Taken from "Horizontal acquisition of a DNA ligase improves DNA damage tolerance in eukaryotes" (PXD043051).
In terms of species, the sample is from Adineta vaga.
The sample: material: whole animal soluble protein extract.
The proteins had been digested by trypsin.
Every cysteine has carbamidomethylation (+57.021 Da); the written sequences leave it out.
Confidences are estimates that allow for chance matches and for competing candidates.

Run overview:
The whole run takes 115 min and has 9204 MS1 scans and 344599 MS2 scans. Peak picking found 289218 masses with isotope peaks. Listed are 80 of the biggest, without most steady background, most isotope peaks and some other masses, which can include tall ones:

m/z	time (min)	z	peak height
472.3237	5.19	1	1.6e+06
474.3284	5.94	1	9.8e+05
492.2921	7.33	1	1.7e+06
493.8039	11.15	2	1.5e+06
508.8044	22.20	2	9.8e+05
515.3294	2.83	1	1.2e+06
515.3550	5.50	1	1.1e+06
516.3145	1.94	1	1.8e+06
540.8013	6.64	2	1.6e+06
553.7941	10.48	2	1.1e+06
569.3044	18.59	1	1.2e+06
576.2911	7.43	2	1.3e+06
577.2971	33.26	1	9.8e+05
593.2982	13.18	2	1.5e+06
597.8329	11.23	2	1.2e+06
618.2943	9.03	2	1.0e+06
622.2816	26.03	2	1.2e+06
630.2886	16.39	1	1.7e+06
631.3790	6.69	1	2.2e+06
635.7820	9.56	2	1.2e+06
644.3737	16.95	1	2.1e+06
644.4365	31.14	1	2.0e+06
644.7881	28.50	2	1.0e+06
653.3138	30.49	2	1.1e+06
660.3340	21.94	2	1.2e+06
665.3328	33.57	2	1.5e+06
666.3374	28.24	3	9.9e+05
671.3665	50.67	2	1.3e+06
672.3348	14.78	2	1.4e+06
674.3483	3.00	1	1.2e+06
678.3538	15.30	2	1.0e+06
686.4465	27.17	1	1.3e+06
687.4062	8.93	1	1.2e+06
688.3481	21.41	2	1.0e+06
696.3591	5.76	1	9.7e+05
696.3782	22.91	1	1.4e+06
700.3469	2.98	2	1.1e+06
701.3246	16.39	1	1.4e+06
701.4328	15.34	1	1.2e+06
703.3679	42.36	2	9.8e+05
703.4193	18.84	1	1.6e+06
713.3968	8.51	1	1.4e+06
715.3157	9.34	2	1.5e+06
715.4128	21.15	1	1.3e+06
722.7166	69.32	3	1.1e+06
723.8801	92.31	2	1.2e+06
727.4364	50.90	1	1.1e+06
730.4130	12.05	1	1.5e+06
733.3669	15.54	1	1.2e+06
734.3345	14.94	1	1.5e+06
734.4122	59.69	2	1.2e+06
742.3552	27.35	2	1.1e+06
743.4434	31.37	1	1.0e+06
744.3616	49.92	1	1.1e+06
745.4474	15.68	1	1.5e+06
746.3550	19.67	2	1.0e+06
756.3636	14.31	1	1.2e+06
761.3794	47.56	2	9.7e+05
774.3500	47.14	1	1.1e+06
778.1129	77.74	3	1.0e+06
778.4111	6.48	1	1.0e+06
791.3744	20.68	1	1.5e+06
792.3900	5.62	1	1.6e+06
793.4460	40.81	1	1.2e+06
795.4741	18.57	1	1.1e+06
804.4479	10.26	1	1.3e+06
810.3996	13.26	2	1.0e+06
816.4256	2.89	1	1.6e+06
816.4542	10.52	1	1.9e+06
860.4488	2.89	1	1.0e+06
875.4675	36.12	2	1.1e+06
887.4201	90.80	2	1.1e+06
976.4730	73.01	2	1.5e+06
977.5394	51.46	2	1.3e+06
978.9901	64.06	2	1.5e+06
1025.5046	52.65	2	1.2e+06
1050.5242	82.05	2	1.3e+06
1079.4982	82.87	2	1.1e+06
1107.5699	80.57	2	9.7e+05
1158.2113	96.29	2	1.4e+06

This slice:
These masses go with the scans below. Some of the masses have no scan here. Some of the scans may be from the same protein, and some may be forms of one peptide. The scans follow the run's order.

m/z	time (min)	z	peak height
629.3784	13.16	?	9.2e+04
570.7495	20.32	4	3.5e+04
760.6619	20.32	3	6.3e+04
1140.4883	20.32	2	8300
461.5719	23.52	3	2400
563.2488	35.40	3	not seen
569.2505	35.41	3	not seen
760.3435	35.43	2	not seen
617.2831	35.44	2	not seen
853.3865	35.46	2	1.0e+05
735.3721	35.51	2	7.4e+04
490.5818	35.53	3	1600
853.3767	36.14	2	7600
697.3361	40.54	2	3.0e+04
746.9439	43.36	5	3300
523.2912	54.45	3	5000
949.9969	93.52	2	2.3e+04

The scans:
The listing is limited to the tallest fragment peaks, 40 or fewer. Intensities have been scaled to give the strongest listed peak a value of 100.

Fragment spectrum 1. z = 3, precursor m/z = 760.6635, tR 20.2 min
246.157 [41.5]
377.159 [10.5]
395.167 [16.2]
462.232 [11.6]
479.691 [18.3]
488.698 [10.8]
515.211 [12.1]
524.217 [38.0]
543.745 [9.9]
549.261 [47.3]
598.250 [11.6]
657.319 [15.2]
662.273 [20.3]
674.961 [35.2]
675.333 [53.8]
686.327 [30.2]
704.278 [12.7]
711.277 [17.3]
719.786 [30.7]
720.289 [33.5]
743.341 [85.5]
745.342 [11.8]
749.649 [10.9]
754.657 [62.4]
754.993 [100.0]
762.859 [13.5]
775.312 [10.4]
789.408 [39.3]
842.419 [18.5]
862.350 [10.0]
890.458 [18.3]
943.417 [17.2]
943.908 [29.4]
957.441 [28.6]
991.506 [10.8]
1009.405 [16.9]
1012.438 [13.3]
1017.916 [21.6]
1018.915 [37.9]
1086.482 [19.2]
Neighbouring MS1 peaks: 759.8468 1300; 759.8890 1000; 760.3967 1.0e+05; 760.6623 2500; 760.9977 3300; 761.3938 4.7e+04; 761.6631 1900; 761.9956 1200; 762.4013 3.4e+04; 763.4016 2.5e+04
Identified fragments: y2+ (246.157), b3-H2O+ (377.159), b3+ (395.167), y4+ (462.232), b10++ (524.217), y10++ (543.745), y5+ (549.261), b12++ (662.273), y6+ (686.327), b13-NH3++ (711.277), b13++ (719.786), b13++ iso1 (720.289), y7+ (743.341), precursor-H2O+++ (754.657), precursor-NH3+++ (754.993), y8+ (842.419), y18++ (943.417), y9+ (957.441), b19-NH3++ (1009.405), b19++ (1017.916), y10+ (1086.482)
Possible peptides:
#1 EQHGKDATSAFEDVGHSTDAR and a sodium ion in place of a proton (+21.982 Da), position not fixed by the fragments | 90%

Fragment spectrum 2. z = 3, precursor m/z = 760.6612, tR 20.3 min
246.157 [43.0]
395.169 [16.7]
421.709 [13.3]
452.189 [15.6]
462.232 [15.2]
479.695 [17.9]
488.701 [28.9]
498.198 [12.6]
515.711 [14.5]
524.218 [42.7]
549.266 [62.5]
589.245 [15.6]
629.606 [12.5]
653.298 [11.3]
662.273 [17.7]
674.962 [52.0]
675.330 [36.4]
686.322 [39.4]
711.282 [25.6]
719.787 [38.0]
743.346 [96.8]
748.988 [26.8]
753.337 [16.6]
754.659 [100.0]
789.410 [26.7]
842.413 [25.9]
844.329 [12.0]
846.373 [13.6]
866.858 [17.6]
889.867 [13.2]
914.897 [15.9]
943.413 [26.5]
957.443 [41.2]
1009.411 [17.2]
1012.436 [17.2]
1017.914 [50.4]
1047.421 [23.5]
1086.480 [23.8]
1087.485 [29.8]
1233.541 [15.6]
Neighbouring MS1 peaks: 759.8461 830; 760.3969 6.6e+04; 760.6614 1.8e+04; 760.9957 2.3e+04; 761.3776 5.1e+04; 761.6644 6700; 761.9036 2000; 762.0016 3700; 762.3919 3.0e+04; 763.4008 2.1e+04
The same precursor as scan 1 and at about the same time. The peaks in common include that scan's y4+, y5+, y6+, y7+, y8+, y9+, y10+ and y18++.
Identified fragments: y2+ (246.157), b3+ (395.169), y8++ (421.709), b4+ (452.189), y4+ (462.232), b9-H2O++ (479.695), b9++ (488.701), b10-NH3++ (515.711), b10++ (524.218), y5+ (549.266), b11-NH3++ (589.245), b12++ (662.273), y19+++ (674.962), y6+ (686.322), b13-NH3++ (711.282), b13++ (719.787), y7+ (743.346), precursor-H2O+++ (754.659), y8+ (842.413), y17++ (914.897), y18++ (943.413), y9+ (957.443), b19-NH3++ (1009.411), b19++ (1017.914), y10+ (1086.480), y10+ iso1 (1087.485), y11+ (1233.541)
Possible peptides:
#1 EQHGKDATSAFEDVGHSTDAR + a sodium ion in place of a proton (+21.982 Da) (site open) | 90%

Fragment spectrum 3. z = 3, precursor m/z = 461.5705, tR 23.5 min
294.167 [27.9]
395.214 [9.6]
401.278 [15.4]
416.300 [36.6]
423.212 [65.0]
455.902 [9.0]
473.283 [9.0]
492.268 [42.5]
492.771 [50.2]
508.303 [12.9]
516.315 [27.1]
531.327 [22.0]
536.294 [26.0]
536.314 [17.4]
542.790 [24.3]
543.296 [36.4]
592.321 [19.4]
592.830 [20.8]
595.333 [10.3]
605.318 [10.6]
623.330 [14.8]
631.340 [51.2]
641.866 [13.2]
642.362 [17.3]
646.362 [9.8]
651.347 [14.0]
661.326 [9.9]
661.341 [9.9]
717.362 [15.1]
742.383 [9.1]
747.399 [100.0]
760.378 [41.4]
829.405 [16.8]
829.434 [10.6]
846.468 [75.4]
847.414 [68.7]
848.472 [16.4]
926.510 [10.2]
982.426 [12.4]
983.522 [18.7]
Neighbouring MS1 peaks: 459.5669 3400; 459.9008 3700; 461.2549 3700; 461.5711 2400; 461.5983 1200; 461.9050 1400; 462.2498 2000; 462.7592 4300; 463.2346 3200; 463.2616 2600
Identified fragments: b2+ (294.167), a3+ (395.214), b3+ (423.212), precursor-NH3+++ (455.902), a4+ (508.303), y4+ (516.315), b4+ (536.294), a5+ (595.333), b5-H2O+ (605.318), b5+ (623.330), y5+ (631.340), y6-H2O+ (742.383), y6+ (760.378), y7-H2O+ (829.405), y7+ (847.414), b8+ (982.426)
Possible peptides:
#1 RHELSEDDIIR | 99%

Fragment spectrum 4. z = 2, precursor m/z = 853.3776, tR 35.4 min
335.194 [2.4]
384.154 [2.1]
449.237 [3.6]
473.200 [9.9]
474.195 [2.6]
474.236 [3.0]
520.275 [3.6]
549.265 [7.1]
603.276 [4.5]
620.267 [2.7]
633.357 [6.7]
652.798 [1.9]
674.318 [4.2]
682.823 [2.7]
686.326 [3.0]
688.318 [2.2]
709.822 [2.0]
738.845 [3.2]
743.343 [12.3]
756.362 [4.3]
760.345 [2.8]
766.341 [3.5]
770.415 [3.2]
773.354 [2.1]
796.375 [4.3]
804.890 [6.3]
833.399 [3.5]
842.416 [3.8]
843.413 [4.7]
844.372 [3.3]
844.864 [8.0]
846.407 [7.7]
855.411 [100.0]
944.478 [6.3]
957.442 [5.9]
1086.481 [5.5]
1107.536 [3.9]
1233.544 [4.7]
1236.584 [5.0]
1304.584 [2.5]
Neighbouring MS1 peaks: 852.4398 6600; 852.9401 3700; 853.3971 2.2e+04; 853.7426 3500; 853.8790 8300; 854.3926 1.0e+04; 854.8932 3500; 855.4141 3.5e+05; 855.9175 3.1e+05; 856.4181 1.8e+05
Identified fragments: b4-H2O+ (384.154), b5+ (473.200), y5+ (549.265), b6+ (620.267), y12++ (652.798), y6+ (686.326), y13++ (709.822), y7+ (743.343), y14++ (760.345), y8+ (842.416), precursor-H2O++ (844.372), precursor-NH3++ (844.864), y9+ (957.442), y10+ (1086.481), y11+ (1233.544), y12+ (1304.584)
Possible peptides:
#1 DATNAFEDVGHSTDAR | 99%

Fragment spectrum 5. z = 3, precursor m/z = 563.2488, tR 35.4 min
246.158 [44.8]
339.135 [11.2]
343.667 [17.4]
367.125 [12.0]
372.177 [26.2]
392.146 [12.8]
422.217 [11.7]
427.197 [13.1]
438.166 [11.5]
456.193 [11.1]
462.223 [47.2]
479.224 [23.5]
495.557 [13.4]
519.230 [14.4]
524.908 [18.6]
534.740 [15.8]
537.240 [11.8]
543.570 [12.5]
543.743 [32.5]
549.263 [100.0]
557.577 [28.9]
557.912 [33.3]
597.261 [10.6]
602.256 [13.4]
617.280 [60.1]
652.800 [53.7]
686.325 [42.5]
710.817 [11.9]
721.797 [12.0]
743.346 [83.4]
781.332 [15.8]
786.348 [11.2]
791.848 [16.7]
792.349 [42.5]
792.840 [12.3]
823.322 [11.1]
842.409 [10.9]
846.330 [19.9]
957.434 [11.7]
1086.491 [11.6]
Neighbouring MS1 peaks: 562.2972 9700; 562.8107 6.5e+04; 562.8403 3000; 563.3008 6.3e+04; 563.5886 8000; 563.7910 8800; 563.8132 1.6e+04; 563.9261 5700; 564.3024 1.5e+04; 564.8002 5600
Relative to scan 4, this peptide measures about 18.02 Da lighter. Recurring here: that scan's y5+, y6+, y7+, y8+, y9+, y10+ and y12++. Moved by the same mass: that scan's b6+ to 602.256.
Identified fragments: y2+ (246.158), y6++ (343.667), b4-NH3+ (367.125), y7++ (372.177), internal-FED (392.146), b5-NH3+ (438.166), y9++ (479.224), y15+++ (524.908), y10-H2O++ (534.740), y10++ (543.743), y5+ (549.263), precursor-NH3+++ (557.577), precursor-NH3+++ iso1 (557.912), b6+ (602.256), y11++ (617.280), y12++ (652.800), y6+ (686.325), b14++ (721.797), y7+ (743.346), y8+ (842.409), b8+ (846.330), y9+ (957.434), y10+ (1086.491)
Possible peptides:
#1 DAT(-h2o)NAFEDVGHSTDAR | 55%
#2 D(-h2o)ATNAFEDVGHSTDAR | 30%
The site of the modification is ambiguous.

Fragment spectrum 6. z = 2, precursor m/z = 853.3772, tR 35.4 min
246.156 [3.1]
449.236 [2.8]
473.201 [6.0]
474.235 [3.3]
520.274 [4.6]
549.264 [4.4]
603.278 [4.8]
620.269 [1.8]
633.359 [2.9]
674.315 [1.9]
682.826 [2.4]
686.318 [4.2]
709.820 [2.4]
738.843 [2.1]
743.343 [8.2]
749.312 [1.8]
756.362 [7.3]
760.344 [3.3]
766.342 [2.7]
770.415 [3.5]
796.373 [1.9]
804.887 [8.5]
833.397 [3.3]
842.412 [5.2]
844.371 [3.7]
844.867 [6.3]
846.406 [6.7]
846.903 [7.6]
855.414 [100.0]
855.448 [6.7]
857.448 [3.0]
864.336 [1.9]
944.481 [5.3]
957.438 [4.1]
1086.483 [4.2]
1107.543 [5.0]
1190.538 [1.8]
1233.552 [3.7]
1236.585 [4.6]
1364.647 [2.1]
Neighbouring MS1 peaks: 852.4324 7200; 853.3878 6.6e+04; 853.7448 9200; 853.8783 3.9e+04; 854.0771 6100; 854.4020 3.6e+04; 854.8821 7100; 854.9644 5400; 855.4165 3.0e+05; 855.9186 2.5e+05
Same precursor as scan 4 and at about the same time. Recurring here: scan 4's y6+, y7+, y8+, y9+, y10+, y11+, y13++ and y14++.
Identified fragments: y2+ (246.156), b5+ (473.201), y5+ (549.264), b6+ (620.269), y6+ (686.318), y13++ (709.820), y7+ (743.343), b7+ (749.312), y14++ (760.344), y8+ (842.412), precursor-H2O++ (844.371), precursor-NH3++ (844.867), b8+ (864.336), y9+ (957.438), y10+ (1086.483), y11+ (1233.552)
Possible peptides:
#1 DATNAFEDVGHSTDAR | 99%

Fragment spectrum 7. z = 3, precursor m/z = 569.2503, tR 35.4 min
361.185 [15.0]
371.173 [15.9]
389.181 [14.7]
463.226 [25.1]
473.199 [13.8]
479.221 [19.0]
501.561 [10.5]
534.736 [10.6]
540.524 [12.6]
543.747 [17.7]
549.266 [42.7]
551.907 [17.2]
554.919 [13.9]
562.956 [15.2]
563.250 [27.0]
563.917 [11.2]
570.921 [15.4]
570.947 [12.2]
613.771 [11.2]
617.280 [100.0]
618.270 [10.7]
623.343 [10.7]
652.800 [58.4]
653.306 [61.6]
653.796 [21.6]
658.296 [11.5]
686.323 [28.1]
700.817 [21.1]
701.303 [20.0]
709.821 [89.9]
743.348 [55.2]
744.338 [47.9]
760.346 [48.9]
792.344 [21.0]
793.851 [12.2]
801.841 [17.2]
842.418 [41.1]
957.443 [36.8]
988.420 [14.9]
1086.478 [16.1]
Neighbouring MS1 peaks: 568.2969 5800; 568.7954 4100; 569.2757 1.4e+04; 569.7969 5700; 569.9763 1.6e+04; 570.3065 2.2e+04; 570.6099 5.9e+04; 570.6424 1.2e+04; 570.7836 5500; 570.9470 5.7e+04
Same neutral mass as scan 6, in a different charge state and at about the same time. The peaks in common include that scan's y5+, y6+, y7+, y8+, y9+, y10+, y13++ and y14++.
Identified fragments: y3+ (361.185), b5+ (473.199), y9++ (479.221), y10-H2O++ (534.736), y10++ (543.747), y5+ (549.266), precursor-H2O+++ (563.250), y11++ (617.280), y12++ (652.800), y12++ iso1 (653.306), y6+ (686.323), y13-H2O++ (700.817), y13-NH3++ (701.303), y13++ (709.821), y7+ (743.348), y14++ (760.346), y8+ (842.418), y9+ (957.443), y10+ (1086.478)
Possible peptides:
#1 DATNAFEDVGHSTDAR | 99%

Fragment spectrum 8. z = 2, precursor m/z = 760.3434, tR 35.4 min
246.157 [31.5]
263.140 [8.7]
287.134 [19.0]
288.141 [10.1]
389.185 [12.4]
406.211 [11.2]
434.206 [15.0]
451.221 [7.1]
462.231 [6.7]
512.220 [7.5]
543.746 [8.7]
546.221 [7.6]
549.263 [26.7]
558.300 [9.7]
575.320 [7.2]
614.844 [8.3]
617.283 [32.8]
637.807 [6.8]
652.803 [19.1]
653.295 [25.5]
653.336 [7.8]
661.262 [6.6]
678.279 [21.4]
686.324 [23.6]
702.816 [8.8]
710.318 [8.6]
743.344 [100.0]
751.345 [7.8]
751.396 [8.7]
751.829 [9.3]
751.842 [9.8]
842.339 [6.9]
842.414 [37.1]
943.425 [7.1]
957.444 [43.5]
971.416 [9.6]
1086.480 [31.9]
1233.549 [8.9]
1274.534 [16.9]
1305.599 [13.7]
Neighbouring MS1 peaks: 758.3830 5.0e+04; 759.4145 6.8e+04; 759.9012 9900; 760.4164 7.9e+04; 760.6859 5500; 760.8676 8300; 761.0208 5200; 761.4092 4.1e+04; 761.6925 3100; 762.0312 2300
Relative to scan 7, the neutral mass is about 186.06 Da lighter. Recurring here: scan 7's y6+, y7+, y8+, y9+, y10+, y10++, y11++ and y12++. Shifted by that mass: that scan's b5+ to 287.134 (b3+ here).
Identified fragments: y2+ (246.157), b3+ (287.134), a4+ (406.211), b4+ (434.206), y4+ (462.231), y10++ (543.746), b5-NH3+ (546.221), y5+ (549.263), y11++ (617.283), y12++ (652.803), b6+ (678.279), y6+ (686.324), y7+ (743.344), precursor-H2O++ (751.345), precursor-NH3++ (751.829), precursor-H2O++ iso1 (751.842), y8+ (842.414), a9+ (943.425), y9+ (957.444), b9+ (971.416), y10+ (1086.480), y11+ (1233.549), b12+ (1274.534)
Possible peptides:
#1 TNAFEDVGHSTDAR | 99%

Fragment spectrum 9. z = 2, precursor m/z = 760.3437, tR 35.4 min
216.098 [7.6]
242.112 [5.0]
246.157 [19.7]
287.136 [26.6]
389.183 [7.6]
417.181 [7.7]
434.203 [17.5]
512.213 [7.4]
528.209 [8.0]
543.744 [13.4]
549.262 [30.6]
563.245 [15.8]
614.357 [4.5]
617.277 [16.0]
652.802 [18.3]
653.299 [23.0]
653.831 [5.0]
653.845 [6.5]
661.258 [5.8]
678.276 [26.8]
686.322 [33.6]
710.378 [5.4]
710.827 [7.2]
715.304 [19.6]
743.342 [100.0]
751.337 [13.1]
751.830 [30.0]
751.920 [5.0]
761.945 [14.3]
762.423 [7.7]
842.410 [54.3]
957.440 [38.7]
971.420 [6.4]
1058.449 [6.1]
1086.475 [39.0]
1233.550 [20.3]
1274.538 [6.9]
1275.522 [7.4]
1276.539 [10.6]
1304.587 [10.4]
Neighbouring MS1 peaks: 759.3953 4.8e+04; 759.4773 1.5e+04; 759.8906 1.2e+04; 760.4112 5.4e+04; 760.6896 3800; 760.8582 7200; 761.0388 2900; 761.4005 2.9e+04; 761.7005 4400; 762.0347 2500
The same precursor as scan 8 and at about the same time. Shared peaks include that scan's y7+, y8+, y9+, y10+, y10++, y11+, y11++ and y12++.
Identified fragments: b2+ (216.098), y2+ (246.157), b3+ (287.136), b4-NH3+ (417.181), b4+ (434.203), y10++ (543.744), y5+ (549.262), b5+ (563.245), y11++ (617.277), y12++ (652.802), y12++ iso1 (653.299), b6+ (678.276), y6+ (686.322), y7+ (743.342), precursor-H2O++ (751.337), precursor-NH3++ (751.830), y8+ (842.410), y9+ (957.440), b9+ (971.420), b10+ (1058.449), y10+ (1086.475), y11+ (1233.550), b12+ (1274.538), y12+ (1304.587)
Possible peptides:
#1 TNAFEDVGHSTDAR | 99%

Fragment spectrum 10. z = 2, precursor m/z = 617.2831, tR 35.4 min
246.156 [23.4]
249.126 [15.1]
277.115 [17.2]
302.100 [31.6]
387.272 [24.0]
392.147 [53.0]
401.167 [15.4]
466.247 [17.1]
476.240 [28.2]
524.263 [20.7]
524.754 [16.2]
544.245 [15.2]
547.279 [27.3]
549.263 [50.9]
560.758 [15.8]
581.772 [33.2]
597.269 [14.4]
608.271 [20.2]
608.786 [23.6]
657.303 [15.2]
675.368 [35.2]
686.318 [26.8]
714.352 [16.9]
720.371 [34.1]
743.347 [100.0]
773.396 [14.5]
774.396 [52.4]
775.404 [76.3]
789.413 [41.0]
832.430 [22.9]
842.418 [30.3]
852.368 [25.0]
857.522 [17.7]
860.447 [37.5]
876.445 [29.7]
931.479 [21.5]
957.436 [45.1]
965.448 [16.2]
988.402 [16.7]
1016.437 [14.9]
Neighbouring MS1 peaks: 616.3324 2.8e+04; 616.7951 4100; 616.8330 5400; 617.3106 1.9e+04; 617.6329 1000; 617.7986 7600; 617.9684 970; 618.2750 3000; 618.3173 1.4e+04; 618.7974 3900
Relative to scan 8, this peptide measures about 286.12 Da lighter. Shared peaks include that scan's y2+, y5+, y6+, y7+, y8+ and y9+. Moved by the same mass: scan 8's b12+ to 988.402 (b9+ here).
Identified fragments: y2+ (246.156), a2+ (249.126), b2+ (277.115), b3+ (392.147), internal-EDVG (401.167), y5+ (549.263), precursor-H2O++ (608.271), y6+ (686.318), y7+ (743.347), y8+ (842.418), y9+ (957.436), b9+ (988.402)
Possible peptides:
#1 FEDVGHSTDAR | 99%

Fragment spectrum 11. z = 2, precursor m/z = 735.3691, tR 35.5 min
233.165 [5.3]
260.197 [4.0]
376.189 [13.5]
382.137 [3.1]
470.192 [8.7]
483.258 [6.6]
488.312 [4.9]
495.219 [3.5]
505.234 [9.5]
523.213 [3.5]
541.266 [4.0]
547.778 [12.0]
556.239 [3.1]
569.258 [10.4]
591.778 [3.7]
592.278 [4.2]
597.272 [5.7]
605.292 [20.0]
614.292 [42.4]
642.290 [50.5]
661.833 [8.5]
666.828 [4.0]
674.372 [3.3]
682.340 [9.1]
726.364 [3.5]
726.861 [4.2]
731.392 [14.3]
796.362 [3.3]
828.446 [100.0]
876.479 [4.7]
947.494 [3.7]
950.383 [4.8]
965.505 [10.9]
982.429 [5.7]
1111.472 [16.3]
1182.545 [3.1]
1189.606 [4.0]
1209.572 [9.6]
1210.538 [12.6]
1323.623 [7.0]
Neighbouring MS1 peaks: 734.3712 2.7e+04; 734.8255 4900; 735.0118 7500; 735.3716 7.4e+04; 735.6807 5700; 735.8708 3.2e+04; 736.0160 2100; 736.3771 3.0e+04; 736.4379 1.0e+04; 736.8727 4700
Identified fragments: a2+ (233.165), y2+ (260.197), b3+ (376.189), internal-DEH (382.137), internal-PGGEE (470.192), y9++ (483.258), y4+ (488.312), internal-LDEH (495.219), b4+ (505.234), y10++ (547.778), b10++ (556.239), internal-PGGEEV (569.258), y11++ (605.292), a5+ (614.292), b5+ (642.290), y12++ (661.833), y6+ (674.372), precursor-H2O++ (726.364), precursor-NH3++ (726.861), y7+ (731.392), b7+ (796.362), y8+ (828.446), y9-H2O+ (947.494), y9+ (965.505), b9+ (982.429), b10+ (1111.472), a11+ (1182.545), y11+ (1209.572), b11+ (1210.538), b12+ (1323.623)
Possible peptides:
#1 FLDEHPGGEEVLK | 90%
#2 FIDEHPGGEEVLK | 10%
Leucine and isoleucine cannot be told apart here.

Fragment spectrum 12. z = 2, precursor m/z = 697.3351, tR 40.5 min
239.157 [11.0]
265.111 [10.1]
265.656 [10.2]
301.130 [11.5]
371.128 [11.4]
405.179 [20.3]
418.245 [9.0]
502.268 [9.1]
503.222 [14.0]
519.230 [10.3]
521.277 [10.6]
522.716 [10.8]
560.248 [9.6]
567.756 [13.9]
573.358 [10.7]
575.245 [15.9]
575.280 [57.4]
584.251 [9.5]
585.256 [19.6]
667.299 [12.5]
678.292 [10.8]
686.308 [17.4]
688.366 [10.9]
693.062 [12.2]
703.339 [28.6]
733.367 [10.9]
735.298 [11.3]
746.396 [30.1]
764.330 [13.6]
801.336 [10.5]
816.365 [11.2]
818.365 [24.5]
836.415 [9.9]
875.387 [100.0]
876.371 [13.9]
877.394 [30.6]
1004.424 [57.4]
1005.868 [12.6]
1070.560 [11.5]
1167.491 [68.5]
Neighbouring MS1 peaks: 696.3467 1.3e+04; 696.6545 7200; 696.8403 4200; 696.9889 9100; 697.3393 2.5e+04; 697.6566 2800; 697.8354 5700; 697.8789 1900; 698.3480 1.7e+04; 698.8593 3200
Identified fragments: y10-H2O++ (575.245), y5+ (575.280), y10++ (584.251), y6-NH3+ (686.308), y6+ (703.339), y7-NH3+ (801.336), y7+ (818.365), y8+ (875.387), y9+ (1004.424), y10+ (1167.491)
Possible peptides:
#1 LLYEGDQGIDDR | 99%

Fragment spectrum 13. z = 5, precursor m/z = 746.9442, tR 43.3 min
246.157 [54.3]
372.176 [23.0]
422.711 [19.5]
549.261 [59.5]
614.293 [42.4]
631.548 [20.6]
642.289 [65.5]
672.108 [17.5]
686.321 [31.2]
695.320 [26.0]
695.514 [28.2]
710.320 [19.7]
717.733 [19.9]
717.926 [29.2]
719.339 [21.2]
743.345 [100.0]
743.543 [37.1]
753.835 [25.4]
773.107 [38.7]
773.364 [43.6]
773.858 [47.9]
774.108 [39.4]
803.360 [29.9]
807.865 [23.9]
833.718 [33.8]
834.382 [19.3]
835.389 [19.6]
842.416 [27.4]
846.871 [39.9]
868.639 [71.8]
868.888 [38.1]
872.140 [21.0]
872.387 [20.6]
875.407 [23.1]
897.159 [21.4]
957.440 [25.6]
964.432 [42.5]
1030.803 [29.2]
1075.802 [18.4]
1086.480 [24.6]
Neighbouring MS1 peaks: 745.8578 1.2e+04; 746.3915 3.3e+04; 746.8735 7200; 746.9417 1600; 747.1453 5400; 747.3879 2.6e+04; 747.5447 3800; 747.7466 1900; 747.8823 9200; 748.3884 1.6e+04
Identified fragments: y2+ (246.157), y7++ (372.176), y5+ (549.261), a5+ (614.293), b5+ (642.289), y6+ (686.321), y7+ (743.345), precursor-NH3^5 (743.543), y22+++ (803.360), y8+ (842.416), y9+ (957.440), y10+ (1086.480)
Possible peptides:
#1 FLDEHPGGEEVLKEQHGKDATSAFEDVGHSTDAR with a sodium ion in place of a proton (+21.982 Da); the site is not settled | 40%

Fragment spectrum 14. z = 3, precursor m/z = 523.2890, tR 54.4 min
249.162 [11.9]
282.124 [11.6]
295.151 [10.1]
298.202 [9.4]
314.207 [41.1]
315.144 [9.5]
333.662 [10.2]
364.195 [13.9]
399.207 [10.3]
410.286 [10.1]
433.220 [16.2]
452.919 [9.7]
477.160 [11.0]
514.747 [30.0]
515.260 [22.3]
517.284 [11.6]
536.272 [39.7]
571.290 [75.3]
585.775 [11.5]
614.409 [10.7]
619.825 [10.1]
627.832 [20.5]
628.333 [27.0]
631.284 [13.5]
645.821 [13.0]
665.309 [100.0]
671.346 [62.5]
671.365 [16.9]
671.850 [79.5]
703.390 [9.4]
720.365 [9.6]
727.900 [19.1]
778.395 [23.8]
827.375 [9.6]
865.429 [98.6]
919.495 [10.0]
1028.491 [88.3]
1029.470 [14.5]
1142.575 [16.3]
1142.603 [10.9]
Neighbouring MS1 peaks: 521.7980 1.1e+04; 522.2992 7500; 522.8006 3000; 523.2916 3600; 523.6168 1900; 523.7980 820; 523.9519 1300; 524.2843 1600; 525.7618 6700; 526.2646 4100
Identified fragments: y2-NH3+ (295.151), b3+ (314.207), y3+ (399.207), y7++ (433.220), y8++ (514.747), precursor-H2O+++ (517.284), y4+ (536.272), y9++ (571.290), y10++ (627.832), y10++ iso1 (628.333), y11++ (671.346), y11++ iso1 (671.850), y12++ (727.900), y6+ (778.395), y7+ (865.429), y8+ (1028.491)
Possible peptides:
#1 LLSLLYSVE(me)HSHR | 30%

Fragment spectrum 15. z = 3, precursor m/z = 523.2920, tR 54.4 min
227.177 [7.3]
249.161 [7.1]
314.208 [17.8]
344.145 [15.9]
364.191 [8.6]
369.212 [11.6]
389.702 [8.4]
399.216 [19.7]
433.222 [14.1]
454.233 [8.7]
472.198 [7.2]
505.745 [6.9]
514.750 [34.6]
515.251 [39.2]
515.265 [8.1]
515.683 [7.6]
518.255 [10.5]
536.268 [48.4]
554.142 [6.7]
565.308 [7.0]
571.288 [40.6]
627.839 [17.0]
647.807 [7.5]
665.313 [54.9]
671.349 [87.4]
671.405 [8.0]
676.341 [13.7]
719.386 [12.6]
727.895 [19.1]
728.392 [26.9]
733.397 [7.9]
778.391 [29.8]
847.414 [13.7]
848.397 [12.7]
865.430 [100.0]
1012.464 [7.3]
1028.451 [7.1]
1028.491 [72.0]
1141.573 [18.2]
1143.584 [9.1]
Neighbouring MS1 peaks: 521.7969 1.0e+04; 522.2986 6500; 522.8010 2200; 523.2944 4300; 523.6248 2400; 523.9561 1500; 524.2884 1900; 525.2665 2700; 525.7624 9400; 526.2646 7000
Identified fragments: b2+ (227.177), b3+ (314.208), internal-LYS (364.191), y6++ (389.702), y3+ (399.216), y7++ (433.222), y8-H2O++ (505.745), y8++ (514.750), y8++ iso1 (515.251), y4-H2O+ (518.255), y4+ (536.268), y9++ (571.288), y10++ (627.839), y11++ (671.349), y12-NH3++ (719.386), y12++ (727.895), y12++ iso1 (728.392), y6+ (778.391), y7-H2O+ (847.414), y7-NH3+ (848.397), y7+ (865.430), y8+ (1028.491), y9+ (1141.573)
Possible peptides:
#1 LLSLLYSVE(me)HSHR | 30%

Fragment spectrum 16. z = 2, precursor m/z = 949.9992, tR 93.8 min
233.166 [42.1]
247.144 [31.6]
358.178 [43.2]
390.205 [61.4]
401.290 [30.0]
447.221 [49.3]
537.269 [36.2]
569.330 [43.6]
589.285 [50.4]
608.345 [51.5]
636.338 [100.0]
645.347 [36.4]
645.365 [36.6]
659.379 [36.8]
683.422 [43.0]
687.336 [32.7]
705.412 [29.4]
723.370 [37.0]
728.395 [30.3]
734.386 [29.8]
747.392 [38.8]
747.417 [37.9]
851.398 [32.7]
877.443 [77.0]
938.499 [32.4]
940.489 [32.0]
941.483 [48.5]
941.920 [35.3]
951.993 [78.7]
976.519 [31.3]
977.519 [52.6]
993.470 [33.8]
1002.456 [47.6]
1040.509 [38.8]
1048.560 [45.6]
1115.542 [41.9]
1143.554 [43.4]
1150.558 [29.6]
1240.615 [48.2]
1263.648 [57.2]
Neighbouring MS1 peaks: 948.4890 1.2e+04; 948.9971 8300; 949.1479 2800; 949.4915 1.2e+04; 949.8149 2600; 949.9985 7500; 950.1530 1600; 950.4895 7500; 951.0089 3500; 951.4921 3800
Identified fragments: a2+ (233.166), b3+ (390.205), y3+ (401.290), b4+ (537.269), a5+ (608.345), b5+ (636.338), b6+ (723.370), precursor-NH3++ (941.483), y8+ (977.519), y9+ (1048.560), b10-H2O+ (1150.558), y11+ (1263.648)
Possible peptides:
#1 IFEFVSQAVM(ox)TNDLIR | 75%

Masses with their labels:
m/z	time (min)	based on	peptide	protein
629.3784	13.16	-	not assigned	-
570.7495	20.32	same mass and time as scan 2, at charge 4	EQHGKDATSAFEDVGHSTDAR with a sodium ion in place of a proton (+21.982 Da); the site is not settled	Cytochrome b5 (A0A815IVG9)
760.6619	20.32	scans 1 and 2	EQHGKDATSAFEDVGHSTDAR + a sodium ion in place of a proton (+21.982 Da) (site open)	Cytochrome b5 (A0A815IVG9)
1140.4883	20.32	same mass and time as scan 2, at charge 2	EQHGKDATSAFEDVGHSTDAR and a sodium ion in place of a proton (+21.982 Da), position not fixed by the fragments	Cytochrome b5 (A0A815IVG9)
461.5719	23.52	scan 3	RHELSEDDIIR	Uncharacterized protein (A0A813Y498)
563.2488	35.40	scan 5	DAT(-h2o)NAFEDVGHSTDAR (site uncertain)	a variant or close relative of Cytochrome b5 (A0A815IVG9)
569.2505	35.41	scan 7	DATNAFEDVGHSTDAR	a variant or close relative of Cytochrome b5 (A0A815IVG9)
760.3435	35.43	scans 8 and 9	TNAFEDVGHSTDAR	a variant or close relative of Cytochrome b5 (A0A815IVG9)
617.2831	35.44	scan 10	FEDVGHSTDAR	Cytochrome b5 (A0A815IVG9)
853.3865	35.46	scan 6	DATNAFEDVGHSTDAR	a variant or close relative of Cytochrome b5 (A0A815IVG9)
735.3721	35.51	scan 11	FLDEHPGGEEVLK	Cytochrome b5 (A0A815IVG9)
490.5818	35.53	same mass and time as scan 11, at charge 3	FLDEHPGGEEVLK	Cytochrome b5 (A0A815IVG9)
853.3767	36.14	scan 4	DATNAFEDVGHSTDAR	a variant or close relative of Cytochrome b5 (A0A815IVG9)
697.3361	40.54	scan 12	LLYEGDQGIDDR	Uncharacterized protein (A0A813Y498)
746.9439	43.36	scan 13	FLDEHPGGEEVLKEQHGKDATSAFEDVGHSTDAR and a sodium ion in place of a proton (+21.982 Da), position not fixed by the fragments (only a guess)	Cytochrome b5 (A0A815IVG9), if the peptide is right
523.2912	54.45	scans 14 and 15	LLSLLYSVE(me)HSHR (only a guess)	Uncharacterized protein (A0A813Y498), if the peptide is right
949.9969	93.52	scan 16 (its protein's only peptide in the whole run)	IFEFVSQAVM(ox)TNDLIR (uncertain)	Importin subunit beta-1/Transportin-1-like TPR repeats domain-containing protein (A0A814R5G1), if the peptide is right (rests on one peptide)

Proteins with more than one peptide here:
- Scans 1, 2, 4, 5, 6, 7, 8, 9, 10 and 11: 5 peptides of Cytochrome b5 (EDS130_LOCUS34241, A0A815IVG9, Adineta ricciae) or of its close relatives. Scan 13 may belong here too.
- Scans 3 and 12: 2 peptides of Uncharacterized protein (XAT740_LOCUS6940, A0A813Y498, Adineta ricciae). These scans cover residues 48-58 and 61-72 of its 335 residues. Scans 14 and 15 may belong here too.